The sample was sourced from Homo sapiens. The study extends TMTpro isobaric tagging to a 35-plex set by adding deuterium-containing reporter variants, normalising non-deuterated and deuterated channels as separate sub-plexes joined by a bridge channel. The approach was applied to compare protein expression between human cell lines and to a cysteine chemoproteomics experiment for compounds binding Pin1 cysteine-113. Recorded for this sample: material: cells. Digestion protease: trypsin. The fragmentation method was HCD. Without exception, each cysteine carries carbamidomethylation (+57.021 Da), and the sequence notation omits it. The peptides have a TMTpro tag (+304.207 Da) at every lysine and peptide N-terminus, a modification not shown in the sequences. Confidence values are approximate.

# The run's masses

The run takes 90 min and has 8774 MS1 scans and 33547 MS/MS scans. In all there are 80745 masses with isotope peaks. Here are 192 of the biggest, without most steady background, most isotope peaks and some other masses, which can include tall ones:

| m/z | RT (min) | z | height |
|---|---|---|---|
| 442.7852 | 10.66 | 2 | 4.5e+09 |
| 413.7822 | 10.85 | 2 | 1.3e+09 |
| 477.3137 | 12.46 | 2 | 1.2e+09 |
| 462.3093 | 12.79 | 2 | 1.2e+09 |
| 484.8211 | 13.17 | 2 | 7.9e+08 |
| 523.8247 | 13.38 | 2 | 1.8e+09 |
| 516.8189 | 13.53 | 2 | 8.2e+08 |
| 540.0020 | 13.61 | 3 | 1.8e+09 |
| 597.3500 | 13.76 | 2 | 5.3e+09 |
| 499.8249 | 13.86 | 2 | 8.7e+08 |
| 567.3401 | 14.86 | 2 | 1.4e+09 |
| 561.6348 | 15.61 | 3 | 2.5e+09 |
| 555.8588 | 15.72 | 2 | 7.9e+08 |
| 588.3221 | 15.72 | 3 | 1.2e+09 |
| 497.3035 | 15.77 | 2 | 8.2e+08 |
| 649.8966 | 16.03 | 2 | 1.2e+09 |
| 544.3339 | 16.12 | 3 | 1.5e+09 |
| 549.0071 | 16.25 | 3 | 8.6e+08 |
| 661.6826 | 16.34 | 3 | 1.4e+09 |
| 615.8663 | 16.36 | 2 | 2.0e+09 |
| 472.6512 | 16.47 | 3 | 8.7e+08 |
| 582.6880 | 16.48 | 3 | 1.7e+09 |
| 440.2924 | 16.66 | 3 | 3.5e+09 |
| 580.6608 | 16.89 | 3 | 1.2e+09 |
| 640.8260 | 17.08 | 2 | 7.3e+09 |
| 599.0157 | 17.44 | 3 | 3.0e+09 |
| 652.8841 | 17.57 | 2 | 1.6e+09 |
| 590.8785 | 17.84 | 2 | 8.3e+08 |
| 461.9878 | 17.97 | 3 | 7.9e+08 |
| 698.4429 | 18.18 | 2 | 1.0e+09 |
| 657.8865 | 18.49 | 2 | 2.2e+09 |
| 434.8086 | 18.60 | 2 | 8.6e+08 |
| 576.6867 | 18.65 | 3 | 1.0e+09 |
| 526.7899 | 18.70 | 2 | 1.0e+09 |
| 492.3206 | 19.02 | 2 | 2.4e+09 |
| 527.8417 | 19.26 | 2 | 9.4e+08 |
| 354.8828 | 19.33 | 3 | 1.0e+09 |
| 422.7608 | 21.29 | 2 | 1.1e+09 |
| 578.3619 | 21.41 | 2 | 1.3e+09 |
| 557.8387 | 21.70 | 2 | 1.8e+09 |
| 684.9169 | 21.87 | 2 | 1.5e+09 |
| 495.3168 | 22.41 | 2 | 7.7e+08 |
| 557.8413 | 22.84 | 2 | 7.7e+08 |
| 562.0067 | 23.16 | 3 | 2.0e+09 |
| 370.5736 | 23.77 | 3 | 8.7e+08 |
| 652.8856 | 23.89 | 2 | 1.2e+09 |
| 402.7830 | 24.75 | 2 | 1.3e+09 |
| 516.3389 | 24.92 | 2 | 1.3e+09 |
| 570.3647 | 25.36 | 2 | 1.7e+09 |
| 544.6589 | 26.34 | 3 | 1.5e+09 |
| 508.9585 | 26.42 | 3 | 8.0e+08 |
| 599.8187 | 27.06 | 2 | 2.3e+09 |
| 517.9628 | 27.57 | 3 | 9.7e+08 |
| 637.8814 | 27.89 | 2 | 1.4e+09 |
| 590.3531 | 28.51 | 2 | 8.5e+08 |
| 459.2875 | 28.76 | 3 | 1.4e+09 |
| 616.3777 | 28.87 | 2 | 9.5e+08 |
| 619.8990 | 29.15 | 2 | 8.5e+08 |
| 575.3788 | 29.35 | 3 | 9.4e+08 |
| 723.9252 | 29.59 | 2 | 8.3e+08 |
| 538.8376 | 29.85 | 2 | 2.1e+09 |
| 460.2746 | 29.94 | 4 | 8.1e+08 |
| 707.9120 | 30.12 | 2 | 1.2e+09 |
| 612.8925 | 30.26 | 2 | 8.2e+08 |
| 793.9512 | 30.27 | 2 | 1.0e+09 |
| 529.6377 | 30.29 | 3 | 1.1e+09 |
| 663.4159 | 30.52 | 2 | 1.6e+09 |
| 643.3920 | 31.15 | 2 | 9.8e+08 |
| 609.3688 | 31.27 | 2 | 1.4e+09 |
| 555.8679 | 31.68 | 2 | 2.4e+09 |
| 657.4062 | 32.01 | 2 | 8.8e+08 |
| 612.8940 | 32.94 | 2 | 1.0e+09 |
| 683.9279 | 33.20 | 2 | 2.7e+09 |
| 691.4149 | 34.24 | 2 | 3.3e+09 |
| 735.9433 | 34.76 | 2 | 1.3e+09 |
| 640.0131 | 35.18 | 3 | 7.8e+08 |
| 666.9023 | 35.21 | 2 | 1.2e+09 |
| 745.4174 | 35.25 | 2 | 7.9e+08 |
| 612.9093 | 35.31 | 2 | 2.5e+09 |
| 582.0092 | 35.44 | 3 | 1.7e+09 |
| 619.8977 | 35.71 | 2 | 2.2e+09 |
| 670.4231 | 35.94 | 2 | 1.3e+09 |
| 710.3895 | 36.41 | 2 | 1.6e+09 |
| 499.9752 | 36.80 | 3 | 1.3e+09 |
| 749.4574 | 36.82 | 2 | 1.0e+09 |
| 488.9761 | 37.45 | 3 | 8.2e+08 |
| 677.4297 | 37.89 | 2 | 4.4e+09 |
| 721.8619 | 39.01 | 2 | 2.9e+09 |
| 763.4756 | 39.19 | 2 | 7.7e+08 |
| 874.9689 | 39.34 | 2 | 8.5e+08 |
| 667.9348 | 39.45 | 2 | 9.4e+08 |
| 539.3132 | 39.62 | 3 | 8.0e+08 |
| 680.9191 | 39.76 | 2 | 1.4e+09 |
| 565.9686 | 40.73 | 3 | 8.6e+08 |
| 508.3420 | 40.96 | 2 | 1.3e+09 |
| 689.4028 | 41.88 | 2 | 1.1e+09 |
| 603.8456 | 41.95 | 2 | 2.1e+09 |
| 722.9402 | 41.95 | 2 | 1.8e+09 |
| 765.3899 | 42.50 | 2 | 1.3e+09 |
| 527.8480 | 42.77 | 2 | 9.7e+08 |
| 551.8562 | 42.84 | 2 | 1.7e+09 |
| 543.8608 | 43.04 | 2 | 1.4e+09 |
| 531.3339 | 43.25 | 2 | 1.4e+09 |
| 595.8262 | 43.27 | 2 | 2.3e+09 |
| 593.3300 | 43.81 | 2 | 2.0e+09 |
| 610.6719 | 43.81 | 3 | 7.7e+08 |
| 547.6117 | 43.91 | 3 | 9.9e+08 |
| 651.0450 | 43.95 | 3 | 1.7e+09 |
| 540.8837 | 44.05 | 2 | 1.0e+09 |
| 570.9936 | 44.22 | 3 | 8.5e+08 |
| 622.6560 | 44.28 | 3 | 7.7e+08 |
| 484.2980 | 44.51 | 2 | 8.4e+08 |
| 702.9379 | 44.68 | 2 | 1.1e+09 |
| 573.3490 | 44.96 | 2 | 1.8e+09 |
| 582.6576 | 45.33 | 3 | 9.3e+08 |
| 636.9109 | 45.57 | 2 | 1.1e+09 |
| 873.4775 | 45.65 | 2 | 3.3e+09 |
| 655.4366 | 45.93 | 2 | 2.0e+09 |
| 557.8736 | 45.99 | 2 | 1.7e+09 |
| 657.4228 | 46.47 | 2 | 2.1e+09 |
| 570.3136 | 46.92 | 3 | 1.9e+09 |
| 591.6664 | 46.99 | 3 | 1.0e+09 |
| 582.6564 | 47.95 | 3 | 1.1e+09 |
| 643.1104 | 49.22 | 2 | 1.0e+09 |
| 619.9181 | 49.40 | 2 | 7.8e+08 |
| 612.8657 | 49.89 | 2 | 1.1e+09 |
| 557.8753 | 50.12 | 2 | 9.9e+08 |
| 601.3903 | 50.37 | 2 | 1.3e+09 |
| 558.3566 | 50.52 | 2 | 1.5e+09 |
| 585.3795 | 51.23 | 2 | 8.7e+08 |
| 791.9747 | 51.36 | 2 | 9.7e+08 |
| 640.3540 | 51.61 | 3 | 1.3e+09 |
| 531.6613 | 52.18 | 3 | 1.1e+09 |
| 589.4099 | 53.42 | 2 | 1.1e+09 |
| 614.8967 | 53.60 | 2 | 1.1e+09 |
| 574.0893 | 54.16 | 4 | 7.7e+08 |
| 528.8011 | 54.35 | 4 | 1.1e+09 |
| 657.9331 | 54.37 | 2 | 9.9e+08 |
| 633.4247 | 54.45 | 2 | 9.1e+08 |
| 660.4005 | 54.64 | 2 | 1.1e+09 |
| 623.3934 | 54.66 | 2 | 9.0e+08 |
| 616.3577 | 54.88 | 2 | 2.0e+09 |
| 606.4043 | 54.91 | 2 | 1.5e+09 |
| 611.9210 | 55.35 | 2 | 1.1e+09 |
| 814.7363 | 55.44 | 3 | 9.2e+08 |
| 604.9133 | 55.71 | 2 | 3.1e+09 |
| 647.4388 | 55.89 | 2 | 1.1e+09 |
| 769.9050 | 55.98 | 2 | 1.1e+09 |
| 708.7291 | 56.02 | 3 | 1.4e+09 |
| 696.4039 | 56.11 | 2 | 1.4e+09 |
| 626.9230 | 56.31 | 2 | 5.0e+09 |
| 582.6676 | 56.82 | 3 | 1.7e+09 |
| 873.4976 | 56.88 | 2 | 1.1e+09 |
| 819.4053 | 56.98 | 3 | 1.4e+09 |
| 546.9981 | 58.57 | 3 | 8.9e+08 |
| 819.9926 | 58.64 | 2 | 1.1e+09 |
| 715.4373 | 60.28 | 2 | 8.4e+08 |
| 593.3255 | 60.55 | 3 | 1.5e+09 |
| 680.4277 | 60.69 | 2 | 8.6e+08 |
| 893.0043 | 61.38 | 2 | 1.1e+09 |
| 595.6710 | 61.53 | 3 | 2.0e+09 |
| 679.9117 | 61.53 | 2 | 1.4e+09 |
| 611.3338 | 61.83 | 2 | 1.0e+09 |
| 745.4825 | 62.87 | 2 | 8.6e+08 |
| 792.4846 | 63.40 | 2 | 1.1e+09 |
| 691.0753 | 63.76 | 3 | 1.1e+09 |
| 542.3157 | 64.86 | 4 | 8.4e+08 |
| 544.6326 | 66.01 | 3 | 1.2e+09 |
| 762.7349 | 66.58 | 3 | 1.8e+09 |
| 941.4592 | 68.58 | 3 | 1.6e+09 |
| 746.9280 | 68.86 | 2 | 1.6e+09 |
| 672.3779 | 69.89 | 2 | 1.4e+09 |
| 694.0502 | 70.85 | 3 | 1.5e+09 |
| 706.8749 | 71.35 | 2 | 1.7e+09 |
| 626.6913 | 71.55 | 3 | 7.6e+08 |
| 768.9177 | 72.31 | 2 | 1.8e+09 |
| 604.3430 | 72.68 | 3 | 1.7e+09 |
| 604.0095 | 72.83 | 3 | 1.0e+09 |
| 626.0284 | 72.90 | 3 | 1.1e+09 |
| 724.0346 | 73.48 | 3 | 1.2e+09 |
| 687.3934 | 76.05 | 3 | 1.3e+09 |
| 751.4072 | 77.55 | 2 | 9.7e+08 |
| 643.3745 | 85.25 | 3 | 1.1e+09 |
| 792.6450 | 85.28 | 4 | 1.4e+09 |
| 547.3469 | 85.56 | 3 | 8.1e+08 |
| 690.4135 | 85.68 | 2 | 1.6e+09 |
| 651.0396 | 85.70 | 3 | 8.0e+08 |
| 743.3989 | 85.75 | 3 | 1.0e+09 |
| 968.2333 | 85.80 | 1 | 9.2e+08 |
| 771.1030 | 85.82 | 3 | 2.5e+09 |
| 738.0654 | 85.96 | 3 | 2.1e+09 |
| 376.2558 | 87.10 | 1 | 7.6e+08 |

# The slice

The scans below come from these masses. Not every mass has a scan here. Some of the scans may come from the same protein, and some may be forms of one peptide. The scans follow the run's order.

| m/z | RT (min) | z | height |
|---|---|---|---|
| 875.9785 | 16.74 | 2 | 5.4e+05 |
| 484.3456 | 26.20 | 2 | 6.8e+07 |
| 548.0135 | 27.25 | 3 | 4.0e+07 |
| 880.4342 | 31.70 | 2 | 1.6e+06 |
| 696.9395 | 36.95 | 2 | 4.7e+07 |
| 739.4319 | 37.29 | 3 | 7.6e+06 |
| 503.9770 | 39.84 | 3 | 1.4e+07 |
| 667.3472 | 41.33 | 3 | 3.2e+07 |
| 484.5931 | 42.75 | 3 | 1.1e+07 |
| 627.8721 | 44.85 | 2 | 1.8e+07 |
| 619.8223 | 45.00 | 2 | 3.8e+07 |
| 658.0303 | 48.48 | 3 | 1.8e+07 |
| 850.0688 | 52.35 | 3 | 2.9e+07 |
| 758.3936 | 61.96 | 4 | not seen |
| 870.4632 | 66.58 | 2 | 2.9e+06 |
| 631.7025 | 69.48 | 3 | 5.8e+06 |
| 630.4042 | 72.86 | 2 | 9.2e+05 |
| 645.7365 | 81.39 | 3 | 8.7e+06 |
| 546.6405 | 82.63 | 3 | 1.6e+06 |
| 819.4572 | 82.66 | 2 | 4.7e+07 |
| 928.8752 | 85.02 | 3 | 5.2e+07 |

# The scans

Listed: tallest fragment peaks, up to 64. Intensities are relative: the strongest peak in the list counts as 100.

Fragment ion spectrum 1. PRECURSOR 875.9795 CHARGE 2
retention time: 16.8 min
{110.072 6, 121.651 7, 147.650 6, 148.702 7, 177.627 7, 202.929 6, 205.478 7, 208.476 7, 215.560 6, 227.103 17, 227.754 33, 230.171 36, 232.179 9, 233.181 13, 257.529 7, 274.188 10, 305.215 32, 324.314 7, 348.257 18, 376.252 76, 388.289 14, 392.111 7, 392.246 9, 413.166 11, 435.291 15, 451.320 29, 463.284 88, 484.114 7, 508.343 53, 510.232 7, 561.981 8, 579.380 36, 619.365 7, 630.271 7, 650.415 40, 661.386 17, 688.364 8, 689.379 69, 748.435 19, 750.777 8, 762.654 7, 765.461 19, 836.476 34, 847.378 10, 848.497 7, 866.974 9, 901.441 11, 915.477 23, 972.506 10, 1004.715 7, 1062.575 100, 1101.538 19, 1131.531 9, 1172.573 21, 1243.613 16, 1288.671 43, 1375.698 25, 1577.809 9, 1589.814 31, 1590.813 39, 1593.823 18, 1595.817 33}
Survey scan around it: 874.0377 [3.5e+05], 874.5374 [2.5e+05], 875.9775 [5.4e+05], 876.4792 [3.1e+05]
What it could be:
1. ASPEPEGEAAGK (secure)
Peaks accounted for: y1 = 451.320, y2 = 508.343, y3 = 579.380, y4 = 650.415, y6 = 836.476, y8 = 1062.575, y10 = 1288.671, y11 = 1375.698, b1 = 376.252, b2 = 463.284, b4 = 689.379, b6 = 915.477, b8 = 1101.538, b9 = 1172.573, b10 = 1243.613, a1 = 348.257, a2 = 435.291, a4 = 661.386, precursor-H2O++ = 866.974, int. PE = 227.103, int. EPEG = 413.166, tag ion = 305.215

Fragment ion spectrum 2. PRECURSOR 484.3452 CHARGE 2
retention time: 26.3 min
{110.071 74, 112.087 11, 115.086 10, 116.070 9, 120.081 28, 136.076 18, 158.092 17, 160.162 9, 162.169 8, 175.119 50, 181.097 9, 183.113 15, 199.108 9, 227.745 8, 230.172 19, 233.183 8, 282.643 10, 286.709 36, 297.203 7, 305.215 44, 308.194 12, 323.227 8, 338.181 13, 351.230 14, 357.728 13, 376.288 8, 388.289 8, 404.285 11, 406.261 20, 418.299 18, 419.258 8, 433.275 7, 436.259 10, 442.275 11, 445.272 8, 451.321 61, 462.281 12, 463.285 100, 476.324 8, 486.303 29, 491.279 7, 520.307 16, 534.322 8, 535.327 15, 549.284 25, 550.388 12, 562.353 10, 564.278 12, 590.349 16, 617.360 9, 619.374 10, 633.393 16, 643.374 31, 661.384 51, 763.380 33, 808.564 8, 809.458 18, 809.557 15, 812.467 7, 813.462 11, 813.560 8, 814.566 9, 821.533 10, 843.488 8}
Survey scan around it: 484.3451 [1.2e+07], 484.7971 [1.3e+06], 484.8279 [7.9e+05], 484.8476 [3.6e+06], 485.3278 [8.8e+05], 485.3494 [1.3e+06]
What it could be: unidentified

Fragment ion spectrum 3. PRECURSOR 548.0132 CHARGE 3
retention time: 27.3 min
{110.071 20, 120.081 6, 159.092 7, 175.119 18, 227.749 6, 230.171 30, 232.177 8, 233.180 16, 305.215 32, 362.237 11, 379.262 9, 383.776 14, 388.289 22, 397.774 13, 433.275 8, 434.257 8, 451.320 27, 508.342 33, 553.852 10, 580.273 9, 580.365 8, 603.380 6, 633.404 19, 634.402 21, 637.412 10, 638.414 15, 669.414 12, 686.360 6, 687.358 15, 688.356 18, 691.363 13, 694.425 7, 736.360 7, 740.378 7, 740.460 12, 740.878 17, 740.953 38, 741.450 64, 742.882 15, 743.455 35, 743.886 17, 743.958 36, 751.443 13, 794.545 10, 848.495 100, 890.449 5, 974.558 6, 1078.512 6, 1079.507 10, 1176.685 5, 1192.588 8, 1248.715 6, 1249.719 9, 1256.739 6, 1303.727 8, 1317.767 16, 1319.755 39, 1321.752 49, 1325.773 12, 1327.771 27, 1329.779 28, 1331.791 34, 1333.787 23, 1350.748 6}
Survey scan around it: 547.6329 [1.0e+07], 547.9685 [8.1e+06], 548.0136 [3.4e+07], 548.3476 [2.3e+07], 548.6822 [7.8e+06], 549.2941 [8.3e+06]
What it could be:
1. GKPGWGK (secure)
Peaks accounted for: y1 = 451.320, y2 = 508.342, y3 = 694.425, y4 = 751.443, y5 = 848.495, b1 = 362.237, b2 = 794.545, b2++ = 397.774, Imm-W = 159.092, tag ion = 305.215

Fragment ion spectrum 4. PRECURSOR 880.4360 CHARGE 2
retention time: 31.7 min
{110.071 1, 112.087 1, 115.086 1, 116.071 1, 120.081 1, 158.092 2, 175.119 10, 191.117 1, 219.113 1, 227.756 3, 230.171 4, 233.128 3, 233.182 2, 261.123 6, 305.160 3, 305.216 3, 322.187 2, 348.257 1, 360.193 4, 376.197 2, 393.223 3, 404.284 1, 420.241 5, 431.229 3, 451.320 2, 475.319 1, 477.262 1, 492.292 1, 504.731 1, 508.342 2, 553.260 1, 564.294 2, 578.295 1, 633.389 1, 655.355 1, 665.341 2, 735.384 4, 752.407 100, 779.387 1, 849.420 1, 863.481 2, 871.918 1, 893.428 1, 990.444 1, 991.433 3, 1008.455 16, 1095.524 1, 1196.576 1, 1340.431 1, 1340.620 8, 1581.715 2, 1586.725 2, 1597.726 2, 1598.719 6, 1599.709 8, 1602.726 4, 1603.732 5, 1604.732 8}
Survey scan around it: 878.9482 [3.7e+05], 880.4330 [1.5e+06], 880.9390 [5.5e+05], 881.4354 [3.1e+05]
What it could be:
1. DGSTNNDPYVAFR (secure)
Peaks accounted for: y1 = 175.119, y2 = 322.187, y3 = 393.223, y4 = 492.292, y5 = 655.355, y6 = 752.407, y9 = 1095.524, y10 = 1196.576, y12 = 1340.620, b1 = 420.241, b2 = 477.262, b3 = 564.294, b4 = 665.341, b5 = 779.387, b6 = 893.428, b7 = 1008.455, y1-NH3 = 158.092, y2-NH3 = 305.160, y3-NH3 = 376.197, y6-NH3 = 735.384, y7-H2O = 849.420, b7-H2O = 990.444, b7-NH3 = 991.433, precursor-NH3++ = 871.918, int. AF-CO = 191.117, int. AF = 219.113, int. PY-CO = 233.128, int. PY = 261.123, int. PYV = 360.193, int. PYVA = 431.229, int. PYVAF = 578.295, Imm-R-NH3 = 112.087, Imm-F = 120.081, tag ion = 305.216

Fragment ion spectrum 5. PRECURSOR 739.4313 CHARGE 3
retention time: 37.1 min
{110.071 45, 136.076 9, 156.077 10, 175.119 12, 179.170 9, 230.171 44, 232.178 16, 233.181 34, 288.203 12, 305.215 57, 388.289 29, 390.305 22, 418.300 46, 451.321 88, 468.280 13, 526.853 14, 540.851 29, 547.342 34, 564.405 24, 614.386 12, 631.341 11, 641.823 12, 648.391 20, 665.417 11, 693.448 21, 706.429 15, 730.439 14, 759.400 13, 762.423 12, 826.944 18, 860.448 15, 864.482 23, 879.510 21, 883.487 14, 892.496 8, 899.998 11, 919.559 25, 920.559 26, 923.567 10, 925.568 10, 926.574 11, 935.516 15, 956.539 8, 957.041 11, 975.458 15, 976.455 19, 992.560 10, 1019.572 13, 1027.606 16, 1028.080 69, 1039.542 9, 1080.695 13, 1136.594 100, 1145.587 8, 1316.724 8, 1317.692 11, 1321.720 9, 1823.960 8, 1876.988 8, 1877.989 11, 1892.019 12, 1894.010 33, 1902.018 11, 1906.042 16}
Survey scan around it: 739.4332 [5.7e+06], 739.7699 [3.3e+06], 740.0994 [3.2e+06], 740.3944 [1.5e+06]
What it could be:
1. IETKPCGEELK (secure)
Peaks accounted for: y1 = 451.321, y2 = 564.405, y3 = 693.448, y5 = 879.510, y6 = 1039.542, y7 = 1136.594, y10++ = 899.998, b1 = 418.300, b2 = 547.342, b3 = 648.391, b4 = 1080.695, b4++ = 540.851, b8++ = 762.423, b9++ = 826.944, b10++ = 883.487, a1 = 390.305, tag ion = 305.215

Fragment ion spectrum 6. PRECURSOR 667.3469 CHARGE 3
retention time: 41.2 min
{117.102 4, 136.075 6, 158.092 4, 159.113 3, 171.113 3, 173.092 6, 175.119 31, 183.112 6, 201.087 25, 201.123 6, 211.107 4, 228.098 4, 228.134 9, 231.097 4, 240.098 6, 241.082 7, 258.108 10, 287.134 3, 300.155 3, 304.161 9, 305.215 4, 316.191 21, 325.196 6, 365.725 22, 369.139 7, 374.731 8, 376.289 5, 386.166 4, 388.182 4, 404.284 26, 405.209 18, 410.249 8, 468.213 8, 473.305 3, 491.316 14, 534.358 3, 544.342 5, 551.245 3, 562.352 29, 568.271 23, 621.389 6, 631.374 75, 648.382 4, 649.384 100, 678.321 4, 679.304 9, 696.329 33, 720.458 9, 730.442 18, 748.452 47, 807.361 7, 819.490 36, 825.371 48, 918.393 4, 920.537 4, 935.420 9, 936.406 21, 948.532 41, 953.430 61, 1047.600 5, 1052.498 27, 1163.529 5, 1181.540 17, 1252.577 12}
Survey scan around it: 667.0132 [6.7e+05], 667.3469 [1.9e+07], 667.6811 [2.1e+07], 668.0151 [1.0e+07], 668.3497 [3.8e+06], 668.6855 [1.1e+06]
What it could be:
1. VSASVAEVQEQYTER (secure)
Peaks accounted for: y1 = 175.119, y2 = 304.161, y3 = 405.209, y4 = 568.271, y5 = 696.329, y6 = 825.371, y7 = 953.430, y8 = 1052.498, y9 = 1181.540, y10 = 1252.577, b1 = 404.284, b2 = 491.316, b3 = 562.352, b4 = 649.384, b5 = 748.452, b6 = 819.490, b7 = 948.532, b8 = 1047.600, y1-NH3 = 158.092, y2-NH3 = 287.134, y3-NH3 = 388.182, y4-NH3 = 551.245, y5-H2O = 678.321, y5-NH3 = 679.304, y6-H2O = 807.361, y7-H2O = 935.420, y7-NH3 = 936.406, y7-H2O++ = 468.213, y9-H2O = 1163.529, b2-H2O = 473.305, b3-H2O = 544.342, b4-H2O = 631.374, b5-H2O = 730.442, a1 = 376.289, a3 = 534.358, a4 = 621.389, a5 = 720.458, a7 = 920.537, int. VA = 171.113, int. AE-CO = 173.092, int. AE = 201.087, int. VQ = 228.134, int. TE = 231.097, int. QE-H2O = 240.098, int. QE = 258.108, int. VAE = 300.155, int. QEQ = 386.166, Imm-Y = 136.075, tag ion = 305.215

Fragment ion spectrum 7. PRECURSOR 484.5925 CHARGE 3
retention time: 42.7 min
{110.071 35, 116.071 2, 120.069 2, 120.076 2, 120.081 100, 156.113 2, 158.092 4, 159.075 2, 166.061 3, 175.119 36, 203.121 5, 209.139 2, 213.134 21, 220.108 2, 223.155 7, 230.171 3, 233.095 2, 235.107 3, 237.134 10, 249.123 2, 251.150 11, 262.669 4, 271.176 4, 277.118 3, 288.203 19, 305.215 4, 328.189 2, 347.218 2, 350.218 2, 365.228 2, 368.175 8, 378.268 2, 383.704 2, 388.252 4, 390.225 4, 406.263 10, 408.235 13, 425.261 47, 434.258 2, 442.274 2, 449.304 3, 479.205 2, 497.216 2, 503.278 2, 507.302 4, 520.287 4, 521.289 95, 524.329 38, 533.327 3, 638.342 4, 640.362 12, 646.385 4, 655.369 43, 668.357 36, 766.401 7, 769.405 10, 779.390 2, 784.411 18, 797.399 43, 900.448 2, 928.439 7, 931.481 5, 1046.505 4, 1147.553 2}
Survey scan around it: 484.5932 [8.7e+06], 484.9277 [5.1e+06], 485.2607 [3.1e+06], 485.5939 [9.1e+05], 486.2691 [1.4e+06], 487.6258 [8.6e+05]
What it could be:
1. TDFEMVHLR (secure)
Peaks accounted for: y1 = 175.119, y2 = 288.203, y3 = 425.261, y3++ = 213.134, y4 = 524.329, y4++ = 262.669, y5 = 655.369, y5++ = 328.189, y6 = 784.411, y7 = 931.481, y8 = 1046.505, b1 = 406.263, b2 = 521.289, b3 = 668.357, b4 = 797.399, b5 = 928.439, y1-NH3 = 158.092, y2-NH3 = 271.176, y3-NH3 = 408.235, y4-NH3 = 507.302, y5-NH3 = 638.342, y6-H2O = 766.401, y6-H2O++ = 383.704, b2-H2O = 503.278, b4-H2O = 779.390, a1 = 378.268, a3 = 640.362, a4 = 769.405, a5 = 900.448, int. VH-CO = 209.139, int. HL-CO = 223.155, int. VH = 237.134, int. FE-CO = 249.123, int. HL = 251.150, int. FE = 277.118, int. VHL = 350.218, int. MVH = 368.175, int. EMVH = 497.216, Imm-H = 110.071, Imm-F = 120.081, tag ion = 305.215

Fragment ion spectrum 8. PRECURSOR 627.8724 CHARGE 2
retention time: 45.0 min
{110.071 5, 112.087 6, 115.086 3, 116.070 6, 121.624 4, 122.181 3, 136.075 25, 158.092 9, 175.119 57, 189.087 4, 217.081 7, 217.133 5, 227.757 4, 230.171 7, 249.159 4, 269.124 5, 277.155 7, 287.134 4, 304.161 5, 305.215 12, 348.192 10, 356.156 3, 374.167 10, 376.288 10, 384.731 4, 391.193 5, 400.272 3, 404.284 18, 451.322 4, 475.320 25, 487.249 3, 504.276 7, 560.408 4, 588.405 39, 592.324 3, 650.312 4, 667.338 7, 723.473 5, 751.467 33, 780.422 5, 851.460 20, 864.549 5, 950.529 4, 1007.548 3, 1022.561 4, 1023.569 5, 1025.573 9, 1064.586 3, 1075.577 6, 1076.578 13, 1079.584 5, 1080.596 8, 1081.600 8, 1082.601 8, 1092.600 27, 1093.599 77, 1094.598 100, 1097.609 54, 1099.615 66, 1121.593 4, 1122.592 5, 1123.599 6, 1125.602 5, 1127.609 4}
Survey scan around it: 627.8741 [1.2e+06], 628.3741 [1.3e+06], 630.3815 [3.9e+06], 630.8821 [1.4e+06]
What it could be:
1. VAIYLSER (secure)
Peaks accounted for: y1 = 175.119, y2 = 304.161, y3 = 391.193, y4 = 504.276, y5 = 667.338, y6 = 780.422, y7 = 851.460, b1 = 404.284, b2 = 475.320, b3 = 588.405, b4 = 751.467, b5 = 864.549, y1-NH3 = 158.092, y2-NH3 = 287.134, y3-NH3 = 374.167, y4-NH3 = 487.249, y5-NH3 = 650.312, a1 = 376.288, a3 = 560.408, a4 = 723.473, int. AIY = 348.192, Imm-R-NH3 = 112.087, Imm-Y = 136.075, tag ion = 305.215

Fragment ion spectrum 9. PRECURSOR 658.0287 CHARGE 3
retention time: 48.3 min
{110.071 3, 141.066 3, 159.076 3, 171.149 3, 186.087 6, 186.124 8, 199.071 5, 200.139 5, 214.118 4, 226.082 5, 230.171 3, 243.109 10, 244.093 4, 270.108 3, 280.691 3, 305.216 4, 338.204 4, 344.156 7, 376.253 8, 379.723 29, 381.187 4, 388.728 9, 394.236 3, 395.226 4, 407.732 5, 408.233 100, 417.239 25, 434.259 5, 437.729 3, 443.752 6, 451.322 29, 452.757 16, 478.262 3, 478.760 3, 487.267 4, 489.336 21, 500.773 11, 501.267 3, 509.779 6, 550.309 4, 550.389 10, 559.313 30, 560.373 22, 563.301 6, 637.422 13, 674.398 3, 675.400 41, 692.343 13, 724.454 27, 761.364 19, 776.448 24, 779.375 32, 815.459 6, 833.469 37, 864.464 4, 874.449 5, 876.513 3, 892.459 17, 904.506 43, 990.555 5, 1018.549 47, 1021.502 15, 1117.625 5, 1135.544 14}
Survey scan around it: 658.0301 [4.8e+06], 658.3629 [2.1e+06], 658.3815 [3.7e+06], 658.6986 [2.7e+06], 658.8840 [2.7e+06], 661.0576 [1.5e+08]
What it could be:
1. EEESLENISSVK (secure)
Peaks accounted for: y1 = 451.322, y2 = 550.389, y3 = 637.422, y4 = 724.454, b1 = 434.259, b2 = 563.301, b3 = 692.343, b4 = 779.375, b5 = 892.459, b6 = 1021.502, b7 = 1135.544, b4-H2O = 761.364, b5-H2O = 874.449, a5 = 864.464, tag ion = 305.216

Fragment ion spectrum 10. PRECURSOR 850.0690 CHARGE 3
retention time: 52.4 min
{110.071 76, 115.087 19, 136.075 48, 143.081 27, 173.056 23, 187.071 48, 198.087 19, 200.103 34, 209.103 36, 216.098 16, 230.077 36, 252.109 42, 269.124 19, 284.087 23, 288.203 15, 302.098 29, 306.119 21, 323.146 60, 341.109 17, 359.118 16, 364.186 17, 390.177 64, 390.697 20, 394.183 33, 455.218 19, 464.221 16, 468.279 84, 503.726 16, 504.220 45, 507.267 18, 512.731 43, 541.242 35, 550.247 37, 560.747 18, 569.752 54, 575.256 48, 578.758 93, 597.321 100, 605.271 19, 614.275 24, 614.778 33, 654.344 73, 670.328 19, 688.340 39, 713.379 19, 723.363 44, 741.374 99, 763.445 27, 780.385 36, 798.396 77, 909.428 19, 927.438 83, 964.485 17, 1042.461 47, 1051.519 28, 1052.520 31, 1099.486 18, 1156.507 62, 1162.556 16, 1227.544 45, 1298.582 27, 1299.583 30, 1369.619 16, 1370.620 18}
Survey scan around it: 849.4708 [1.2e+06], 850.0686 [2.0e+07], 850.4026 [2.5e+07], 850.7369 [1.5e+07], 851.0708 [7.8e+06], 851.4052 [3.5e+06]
What it could be:
1. YEGSGEDGGAAAQSLYIANHAY (secure)
Peaks accounted for: y3 = 390.177, y4 = 504.220, y5 = 575.256, y6 = 688.340, y8 = 964.485, y9 = 1051.519, b1 = 468.279, b2 = 597.321, b3 = 654.344, b4 = 741.374, b5 = 798.396, b6 = 927.438, b7 = 1042.461, b8 = 1099.486, b9 = 1156.507, b10 = 1227.544, b11 = 1298.582, b12 = 1369.619, y10-NH3 = 1162.556, b4-H2O = 723.363, b5-H2O = 780.385, b6-H2O = 909.428, a4 = 713.379, int. AA-CO = 115.087, int. AA = 143.081, int. DG = 173.056, int. EG = 187.071, int. QS-H2O = 198.087, int. AQ = 200.103, int. HA = 209.103, int. QS = 216.098, int. DGG = 230.077, int. NH = 252.109, int. GED-H2O = 284.087, int. GED = 302.098, int. ANH = 323.146, int. GEDG = 359.118, int. SLY = 364.186, int. ANHA = 394.183, Imm-H = 110.071, Imm-Y = 136.075, y9 13C = 1052.520, b11 13C = 1299.583, b12 13C = 1370.620

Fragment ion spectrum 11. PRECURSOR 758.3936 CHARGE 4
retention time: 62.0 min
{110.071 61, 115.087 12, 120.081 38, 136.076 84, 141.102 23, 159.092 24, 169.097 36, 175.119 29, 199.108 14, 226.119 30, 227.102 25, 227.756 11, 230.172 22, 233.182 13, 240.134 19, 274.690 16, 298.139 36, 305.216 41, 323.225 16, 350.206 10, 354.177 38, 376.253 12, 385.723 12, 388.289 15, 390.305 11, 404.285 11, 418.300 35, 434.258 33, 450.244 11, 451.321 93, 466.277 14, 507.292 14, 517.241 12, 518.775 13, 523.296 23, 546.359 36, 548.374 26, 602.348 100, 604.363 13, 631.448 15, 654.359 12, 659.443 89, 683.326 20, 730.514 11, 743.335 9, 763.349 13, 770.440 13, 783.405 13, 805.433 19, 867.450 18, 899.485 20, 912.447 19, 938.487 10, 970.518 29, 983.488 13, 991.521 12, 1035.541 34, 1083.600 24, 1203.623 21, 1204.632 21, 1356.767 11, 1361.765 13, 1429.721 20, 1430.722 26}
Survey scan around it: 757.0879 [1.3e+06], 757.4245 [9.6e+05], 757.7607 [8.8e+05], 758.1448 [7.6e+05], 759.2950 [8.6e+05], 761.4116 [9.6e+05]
What it could be:
1. EPAPAEALPQQYPEPAPAALCGPPPR via the M+2 peak (probable)
2. EPAPAEALPQ[Deamidated]QYPEPAPAALCGPPPR via the M+1 peak (outside chance)
3. EPAPAEALPQQ[Deamidated]YPEPAPAALCGPPPR via the M+1 peak (outside chance)
The 1 Da shift has two readings: isotope or deamidation.
Peaks accounted for, assuming the first: y1 = 175.119, y4 = 466.277, y5 = 523.296, y6 = 683.326, y8 = 867.450, y9 = 938.487, y10 = 1035.541, y12 = 1203.623, y14 = 1429.721, b1 = 434.258, b3 = 602.348, b5 = 770.440, b6 = 899.485, b7 = 970.518, b8 = 1083.600, int. APA = 240.134, int. PAE = 298.139, int. PQQ = 354.177, int. PQQY = 517.241, int. PQQYPE = 743.335, Imm-Y = 136.076, tag ion = 305.216, y12 13C = 1204.632, y14 13C = 1430.722

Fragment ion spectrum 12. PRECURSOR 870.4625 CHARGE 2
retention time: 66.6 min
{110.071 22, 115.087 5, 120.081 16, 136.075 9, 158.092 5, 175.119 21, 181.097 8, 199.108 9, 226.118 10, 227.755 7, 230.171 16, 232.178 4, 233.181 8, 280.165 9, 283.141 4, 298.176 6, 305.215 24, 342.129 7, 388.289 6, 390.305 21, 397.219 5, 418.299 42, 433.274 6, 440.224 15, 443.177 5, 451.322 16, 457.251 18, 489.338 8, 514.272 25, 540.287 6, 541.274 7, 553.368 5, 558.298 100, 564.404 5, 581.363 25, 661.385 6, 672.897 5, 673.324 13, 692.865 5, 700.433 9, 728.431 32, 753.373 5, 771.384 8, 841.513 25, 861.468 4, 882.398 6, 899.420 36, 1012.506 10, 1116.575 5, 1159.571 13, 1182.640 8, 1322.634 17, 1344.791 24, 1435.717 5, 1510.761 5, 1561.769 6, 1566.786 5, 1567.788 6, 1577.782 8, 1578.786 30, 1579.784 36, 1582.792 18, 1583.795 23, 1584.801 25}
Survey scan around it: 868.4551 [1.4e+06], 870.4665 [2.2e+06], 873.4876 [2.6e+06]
What it could be:
1. LYFLPEDTPQGR (probable)
Peaks accounted for: y1 = 175.119, y4 = 457.251, y5 = 558.298, y6 = 673.324, y8 = 899.420, y9 = 1012.506, y10 = 1159.571, y11 = 1322.634, b1 = 418.299, b2 = 581.363, b3 = 728.431, b4 = 841.513, b7 = 1182.640, y1-NH3 = 158.092, y4-NH3 = 440.224, y5-H2O = 540.287, y5-NH3 = 541.274, y8-NH3 = 882.398, a1 = 390.305, a2 = 553.368, a3 = 700.433, precursor-H2O++ = 861.468, int. TP-H2O = 181.097, int. TP = 199.108, int. PQ = 226.118, int. PQG = 283.141, int. PED = 342.129, int. PEDT = 443.177, Imm-F = 120.081, Imm-Y = 136.075, tag ion = 305.215

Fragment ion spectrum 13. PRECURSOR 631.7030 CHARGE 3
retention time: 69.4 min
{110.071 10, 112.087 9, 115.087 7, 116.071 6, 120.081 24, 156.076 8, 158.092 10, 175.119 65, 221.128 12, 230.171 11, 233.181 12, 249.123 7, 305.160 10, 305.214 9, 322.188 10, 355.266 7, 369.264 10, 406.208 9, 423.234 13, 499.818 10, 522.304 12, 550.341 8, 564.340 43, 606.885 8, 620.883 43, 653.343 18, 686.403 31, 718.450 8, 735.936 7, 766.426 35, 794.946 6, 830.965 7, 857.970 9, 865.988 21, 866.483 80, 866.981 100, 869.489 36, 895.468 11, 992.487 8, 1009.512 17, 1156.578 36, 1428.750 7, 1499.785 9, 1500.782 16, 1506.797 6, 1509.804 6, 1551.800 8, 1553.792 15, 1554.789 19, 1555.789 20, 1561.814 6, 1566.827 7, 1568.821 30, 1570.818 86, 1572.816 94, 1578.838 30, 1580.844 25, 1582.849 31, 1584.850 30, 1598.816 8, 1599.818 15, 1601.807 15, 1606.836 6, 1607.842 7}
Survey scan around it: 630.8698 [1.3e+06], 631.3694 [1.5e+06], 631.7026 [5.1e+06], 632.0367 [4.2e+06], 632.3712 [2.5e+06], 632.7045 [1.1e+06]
What it could be:
1. KFNELMVTFR (secure)
Peaks accounted for: y1 = 175.119, y2 = 322.188, y3 = 423.234, y4 = 522.304, y5 = 653.343, y6 = 766.426, y7 = 895.468, y8 = 1009.512, y9 = 1156.578, b1++ = 369.264, b3++ = 499.818, b4++ = 564.340, b5++ = 620.883, b6++ = 686.403, b7++ = 735.936, y1-NH3 = 158.092, y2-NH3 = 305.160, y3-NH3 = 406.208, y8-NH3 = 992.487, Imm-R-NH3 = 112.087, Imm-F = 120.081, tag ion = 305.214

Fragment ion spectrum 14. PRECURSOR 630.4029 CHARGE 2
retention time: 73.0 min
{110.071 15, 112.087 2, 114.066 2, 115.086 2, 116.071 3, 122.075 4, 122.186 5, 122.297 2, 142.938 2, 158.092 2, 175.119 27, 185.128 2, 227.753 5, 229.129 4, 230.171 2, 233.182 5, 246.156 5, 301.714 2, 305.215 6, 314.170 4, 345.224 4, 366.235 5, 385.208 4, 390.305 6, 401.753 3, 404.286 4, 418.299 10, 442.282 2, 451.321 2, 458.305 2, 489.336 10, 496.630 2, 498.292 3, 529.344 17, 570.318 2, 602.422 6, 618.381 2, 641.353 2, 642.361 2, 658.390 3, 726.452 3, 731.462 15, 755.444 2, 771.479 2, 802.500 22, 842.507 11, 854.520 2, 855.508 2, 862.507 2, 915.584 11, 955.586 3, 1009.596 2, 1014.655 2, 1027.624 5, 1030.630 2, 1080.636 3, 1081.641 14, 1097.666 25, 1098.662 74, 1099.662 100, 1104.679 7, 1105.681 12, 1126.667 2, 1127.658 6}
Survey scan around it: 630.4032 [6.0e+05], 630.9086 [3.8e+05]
What it could be:
1. LALEALVAR (secure)
Peaks accounted for: y1 = 175.119, y2 = 246.156, y3 = 345.224, y4 = 458.305, y5 = 529.344, y6 = 658.390, y7 = 771.479, y8 = 842.507, b1 = 418.299, b2 = 489.336, b3 = 602.422, b4 = 731.462, b5 = 802.500, b6 = 915.584, b7 = 1014.655, y1-NH3 = 158.092, y2-NH3 = 229.129, y6-NH3 = 641.353, a1 = 390.305, int. ALE = 314.170, int. ALEA = 385.208, Imm-R-NH3 = 112.087, tag ion = 305.215

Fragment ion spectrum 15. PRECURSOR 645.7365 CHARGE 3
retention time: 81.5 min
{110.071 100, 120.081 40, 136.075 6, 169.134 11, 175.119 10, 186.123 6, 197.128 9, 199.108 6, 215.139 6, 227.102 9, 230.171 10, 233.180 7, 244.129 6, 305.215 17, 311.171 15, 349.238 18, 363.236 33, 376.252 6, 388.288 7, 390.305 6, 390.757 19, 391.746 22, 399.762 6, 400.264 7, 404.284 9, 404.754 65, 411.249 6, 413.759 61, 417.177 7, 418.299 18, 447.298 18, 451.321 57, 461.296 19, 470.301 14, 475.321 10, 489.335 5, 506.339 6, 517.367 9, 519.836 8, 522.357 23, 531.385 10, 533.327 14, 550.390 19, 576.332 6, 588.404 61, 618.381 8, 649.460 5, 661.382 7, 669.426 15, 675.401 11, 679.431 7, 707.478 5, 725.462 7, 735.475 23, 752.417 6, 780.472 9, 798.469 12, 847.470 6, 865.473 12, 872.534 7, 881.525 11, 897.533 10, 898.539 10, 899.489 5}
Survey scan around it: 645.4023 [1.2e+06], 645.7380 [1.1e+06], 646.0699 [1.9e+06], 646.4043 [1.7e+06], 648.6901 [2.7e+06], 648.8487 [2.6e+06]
What it could be:
1. LLGHTLVVEFAK (secure)
Peaks accounted for: y1 = 451.321, y2 = 522.357, y3 = 669.426, y4 = 798.469, y5 = 897.533, b1 = 418.299, b2 = 531.385, b3 = 588.404, b4 = 725.462, b4++ = 363.236, b5++ = 413.759, b6++ = 470.301, b7++ = 519.836, b5-H2O++ = 404.754, b6-H2O++ = 461.296, a1 = 390.305, int. TL-H2O = 197.128, int. TL = 215.139, Imm-H = 110.071, Imm-F = 120.081, tag ion = 305.215, y5 13C = 898.539

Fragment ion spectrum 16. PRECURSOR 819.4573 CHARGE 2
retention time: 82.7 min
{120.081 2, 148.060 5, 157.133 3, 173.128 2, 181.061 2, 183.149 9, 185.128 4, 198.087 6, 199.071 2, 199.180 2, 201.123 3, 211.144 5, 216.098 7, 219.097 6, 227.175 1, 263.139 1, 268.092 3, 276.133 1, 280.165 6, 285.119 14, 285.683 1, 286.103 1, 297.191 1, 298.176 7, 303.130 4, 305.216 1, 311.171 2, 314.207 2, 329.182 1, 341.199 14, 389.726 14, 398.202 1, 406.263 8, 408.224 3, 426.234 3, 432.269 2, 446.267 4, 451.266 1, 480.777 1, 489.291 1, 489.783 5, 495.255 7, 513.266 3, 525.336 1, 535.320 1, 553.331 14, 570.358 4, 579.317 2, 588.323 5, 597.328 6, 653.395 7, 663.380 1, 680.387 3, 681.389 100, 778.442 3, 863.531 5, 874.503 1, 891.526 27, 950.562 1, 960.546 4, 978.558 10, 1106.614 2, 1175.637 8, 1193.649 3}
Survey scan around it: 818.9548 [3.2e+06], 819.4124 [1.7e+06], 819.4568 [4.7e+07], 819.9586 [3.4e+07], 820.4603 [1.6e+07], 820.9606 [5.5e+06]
What it could be:
1. TFQPLSQSLLAE (secure)
Peaks accounted for: y1 = 148.060, y2 = 219.097, b1 = 406.263, b2 = 553.331, b3 = 681.389, b4 = 778.442, b5 = 891.526, b6 = 978.558, b7 = 1106.614, b8 = 1193.649, b2-H2O = 535.320, b3-H2O = 663.380, b5-NH3 = 874.503, b6-H2O = 960.546, b8-H2O = 1175.637, a2 = 525.336, a3 = 653.395, a5 = 863.531, a6 = 950.562, int. LA-CO = 157.133, int. LS-CO = 173.128, int. PL-CO = 183.149, int. LA = 185.128, int. SQ-H2O = 198.087, int. LL-CO = 199.180, int. LS = 201.123, int. PL = 211.144, int. SQ = 216.098, int. LL = 227.175, int. FQ = 276.133, int. PLS-H2O = 280.165, int. SQS-H2O = 285.119, int. PLS = 298.176, int. SQS = 303.130, int. LSQ-H2O = 311.171, int. SLL = 314.207, int. LSQ = 329.182, int. QPLS = 426.234, int. PLSQS = 513.266, Imm-F = 120.081, tag ion = 305.216

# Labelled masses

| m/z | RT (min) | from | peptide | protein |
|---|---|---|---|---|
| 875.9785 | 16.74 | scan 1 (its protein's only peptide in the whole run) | ASPEPEGEAAGK | IRF2BP1 (rests on one peptide) |
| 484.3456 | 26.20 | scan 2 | no label | - |
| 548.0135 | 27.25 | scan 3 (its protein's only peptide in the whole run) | GKPGWGK | NRF1 (rests on one peptide) |
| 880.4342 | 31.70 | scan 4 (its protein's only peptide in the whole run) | DGSTNNDPYVAFR | EPC2 (rests on one peptide) |
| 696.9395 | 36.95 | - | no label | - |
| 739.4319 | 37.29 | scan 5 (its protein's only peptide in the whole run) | IETKPCGEELK | RCL1 (rests on one peptide) |
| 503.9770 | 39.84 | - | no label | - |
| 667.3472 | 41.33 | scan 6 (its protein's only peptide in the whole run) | VSASVAEVQEQYTER | INF2 (rests on one peptide) |
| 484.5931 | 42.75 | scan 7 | TDFEMVHLR | RAB3GAP1 |
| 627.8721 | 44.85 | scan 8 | VAIYLSER | COQ7 |
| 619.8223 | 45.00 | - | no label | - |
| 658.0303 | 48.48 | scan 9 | EEESLENISSVK | RAB3GAP1 |
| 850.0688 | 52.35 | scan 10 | YEGSGEDGGAAAQSLYIANHAY | ALDOC |
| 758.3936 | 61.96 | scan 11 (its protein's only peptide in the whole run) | EPAPAEALPQQYPEPAPAALCGPPPR via the M+2 peak | IRF2BP1 (rests on one peptide) |
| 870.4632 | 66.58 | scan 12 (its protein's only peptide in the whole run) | LYFLPEDTPQGR | ARID5B (rests on one peptide) |
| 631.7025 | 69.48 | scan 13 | KFNELMVTFR | COQ7 |
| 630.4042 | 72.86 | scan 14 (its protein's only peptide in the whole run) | LALEALVAR | FAM83G (rests on one peptide) |
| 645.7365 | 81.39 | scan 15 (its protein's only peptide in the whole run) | LLGHTLVVEFAK | RNPC3 (rests on one peptide) |
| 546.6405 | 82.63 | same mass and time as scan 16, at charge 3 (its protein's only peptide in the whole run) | TFQPLSQSLLAE | PTCD2 (rests on one peptide) |
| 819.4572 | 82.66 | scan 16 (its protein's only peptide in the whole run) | TFQPLSQSLLAE | PTCD2 (rests on one peptide) |
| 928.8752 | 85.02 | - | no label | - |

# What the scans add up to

- Scans 1 and 11: 2 peptides of Interferon regulatory factor 2-binding protein 1 (IRF2BP1, Q8IU81). These scans cover residues 343-368 and 383-394 of its 584 residues.
- Scans 7 and 9: 2 peptides of Rab3 GTPase-activating protein catalytic subunit (RAB3GAP1, Q15042). These scans cover residues 188-196 and 794-805 of its 981 residues.
- Scans 8 and 13: 2 peptides of NADPH-dependent 3-demethoxyubiquinone 3-hydroxylase, mitochondrial (COQ7, Q99807). These scans cover residues 96-105 and 209-216 of its 217 residues.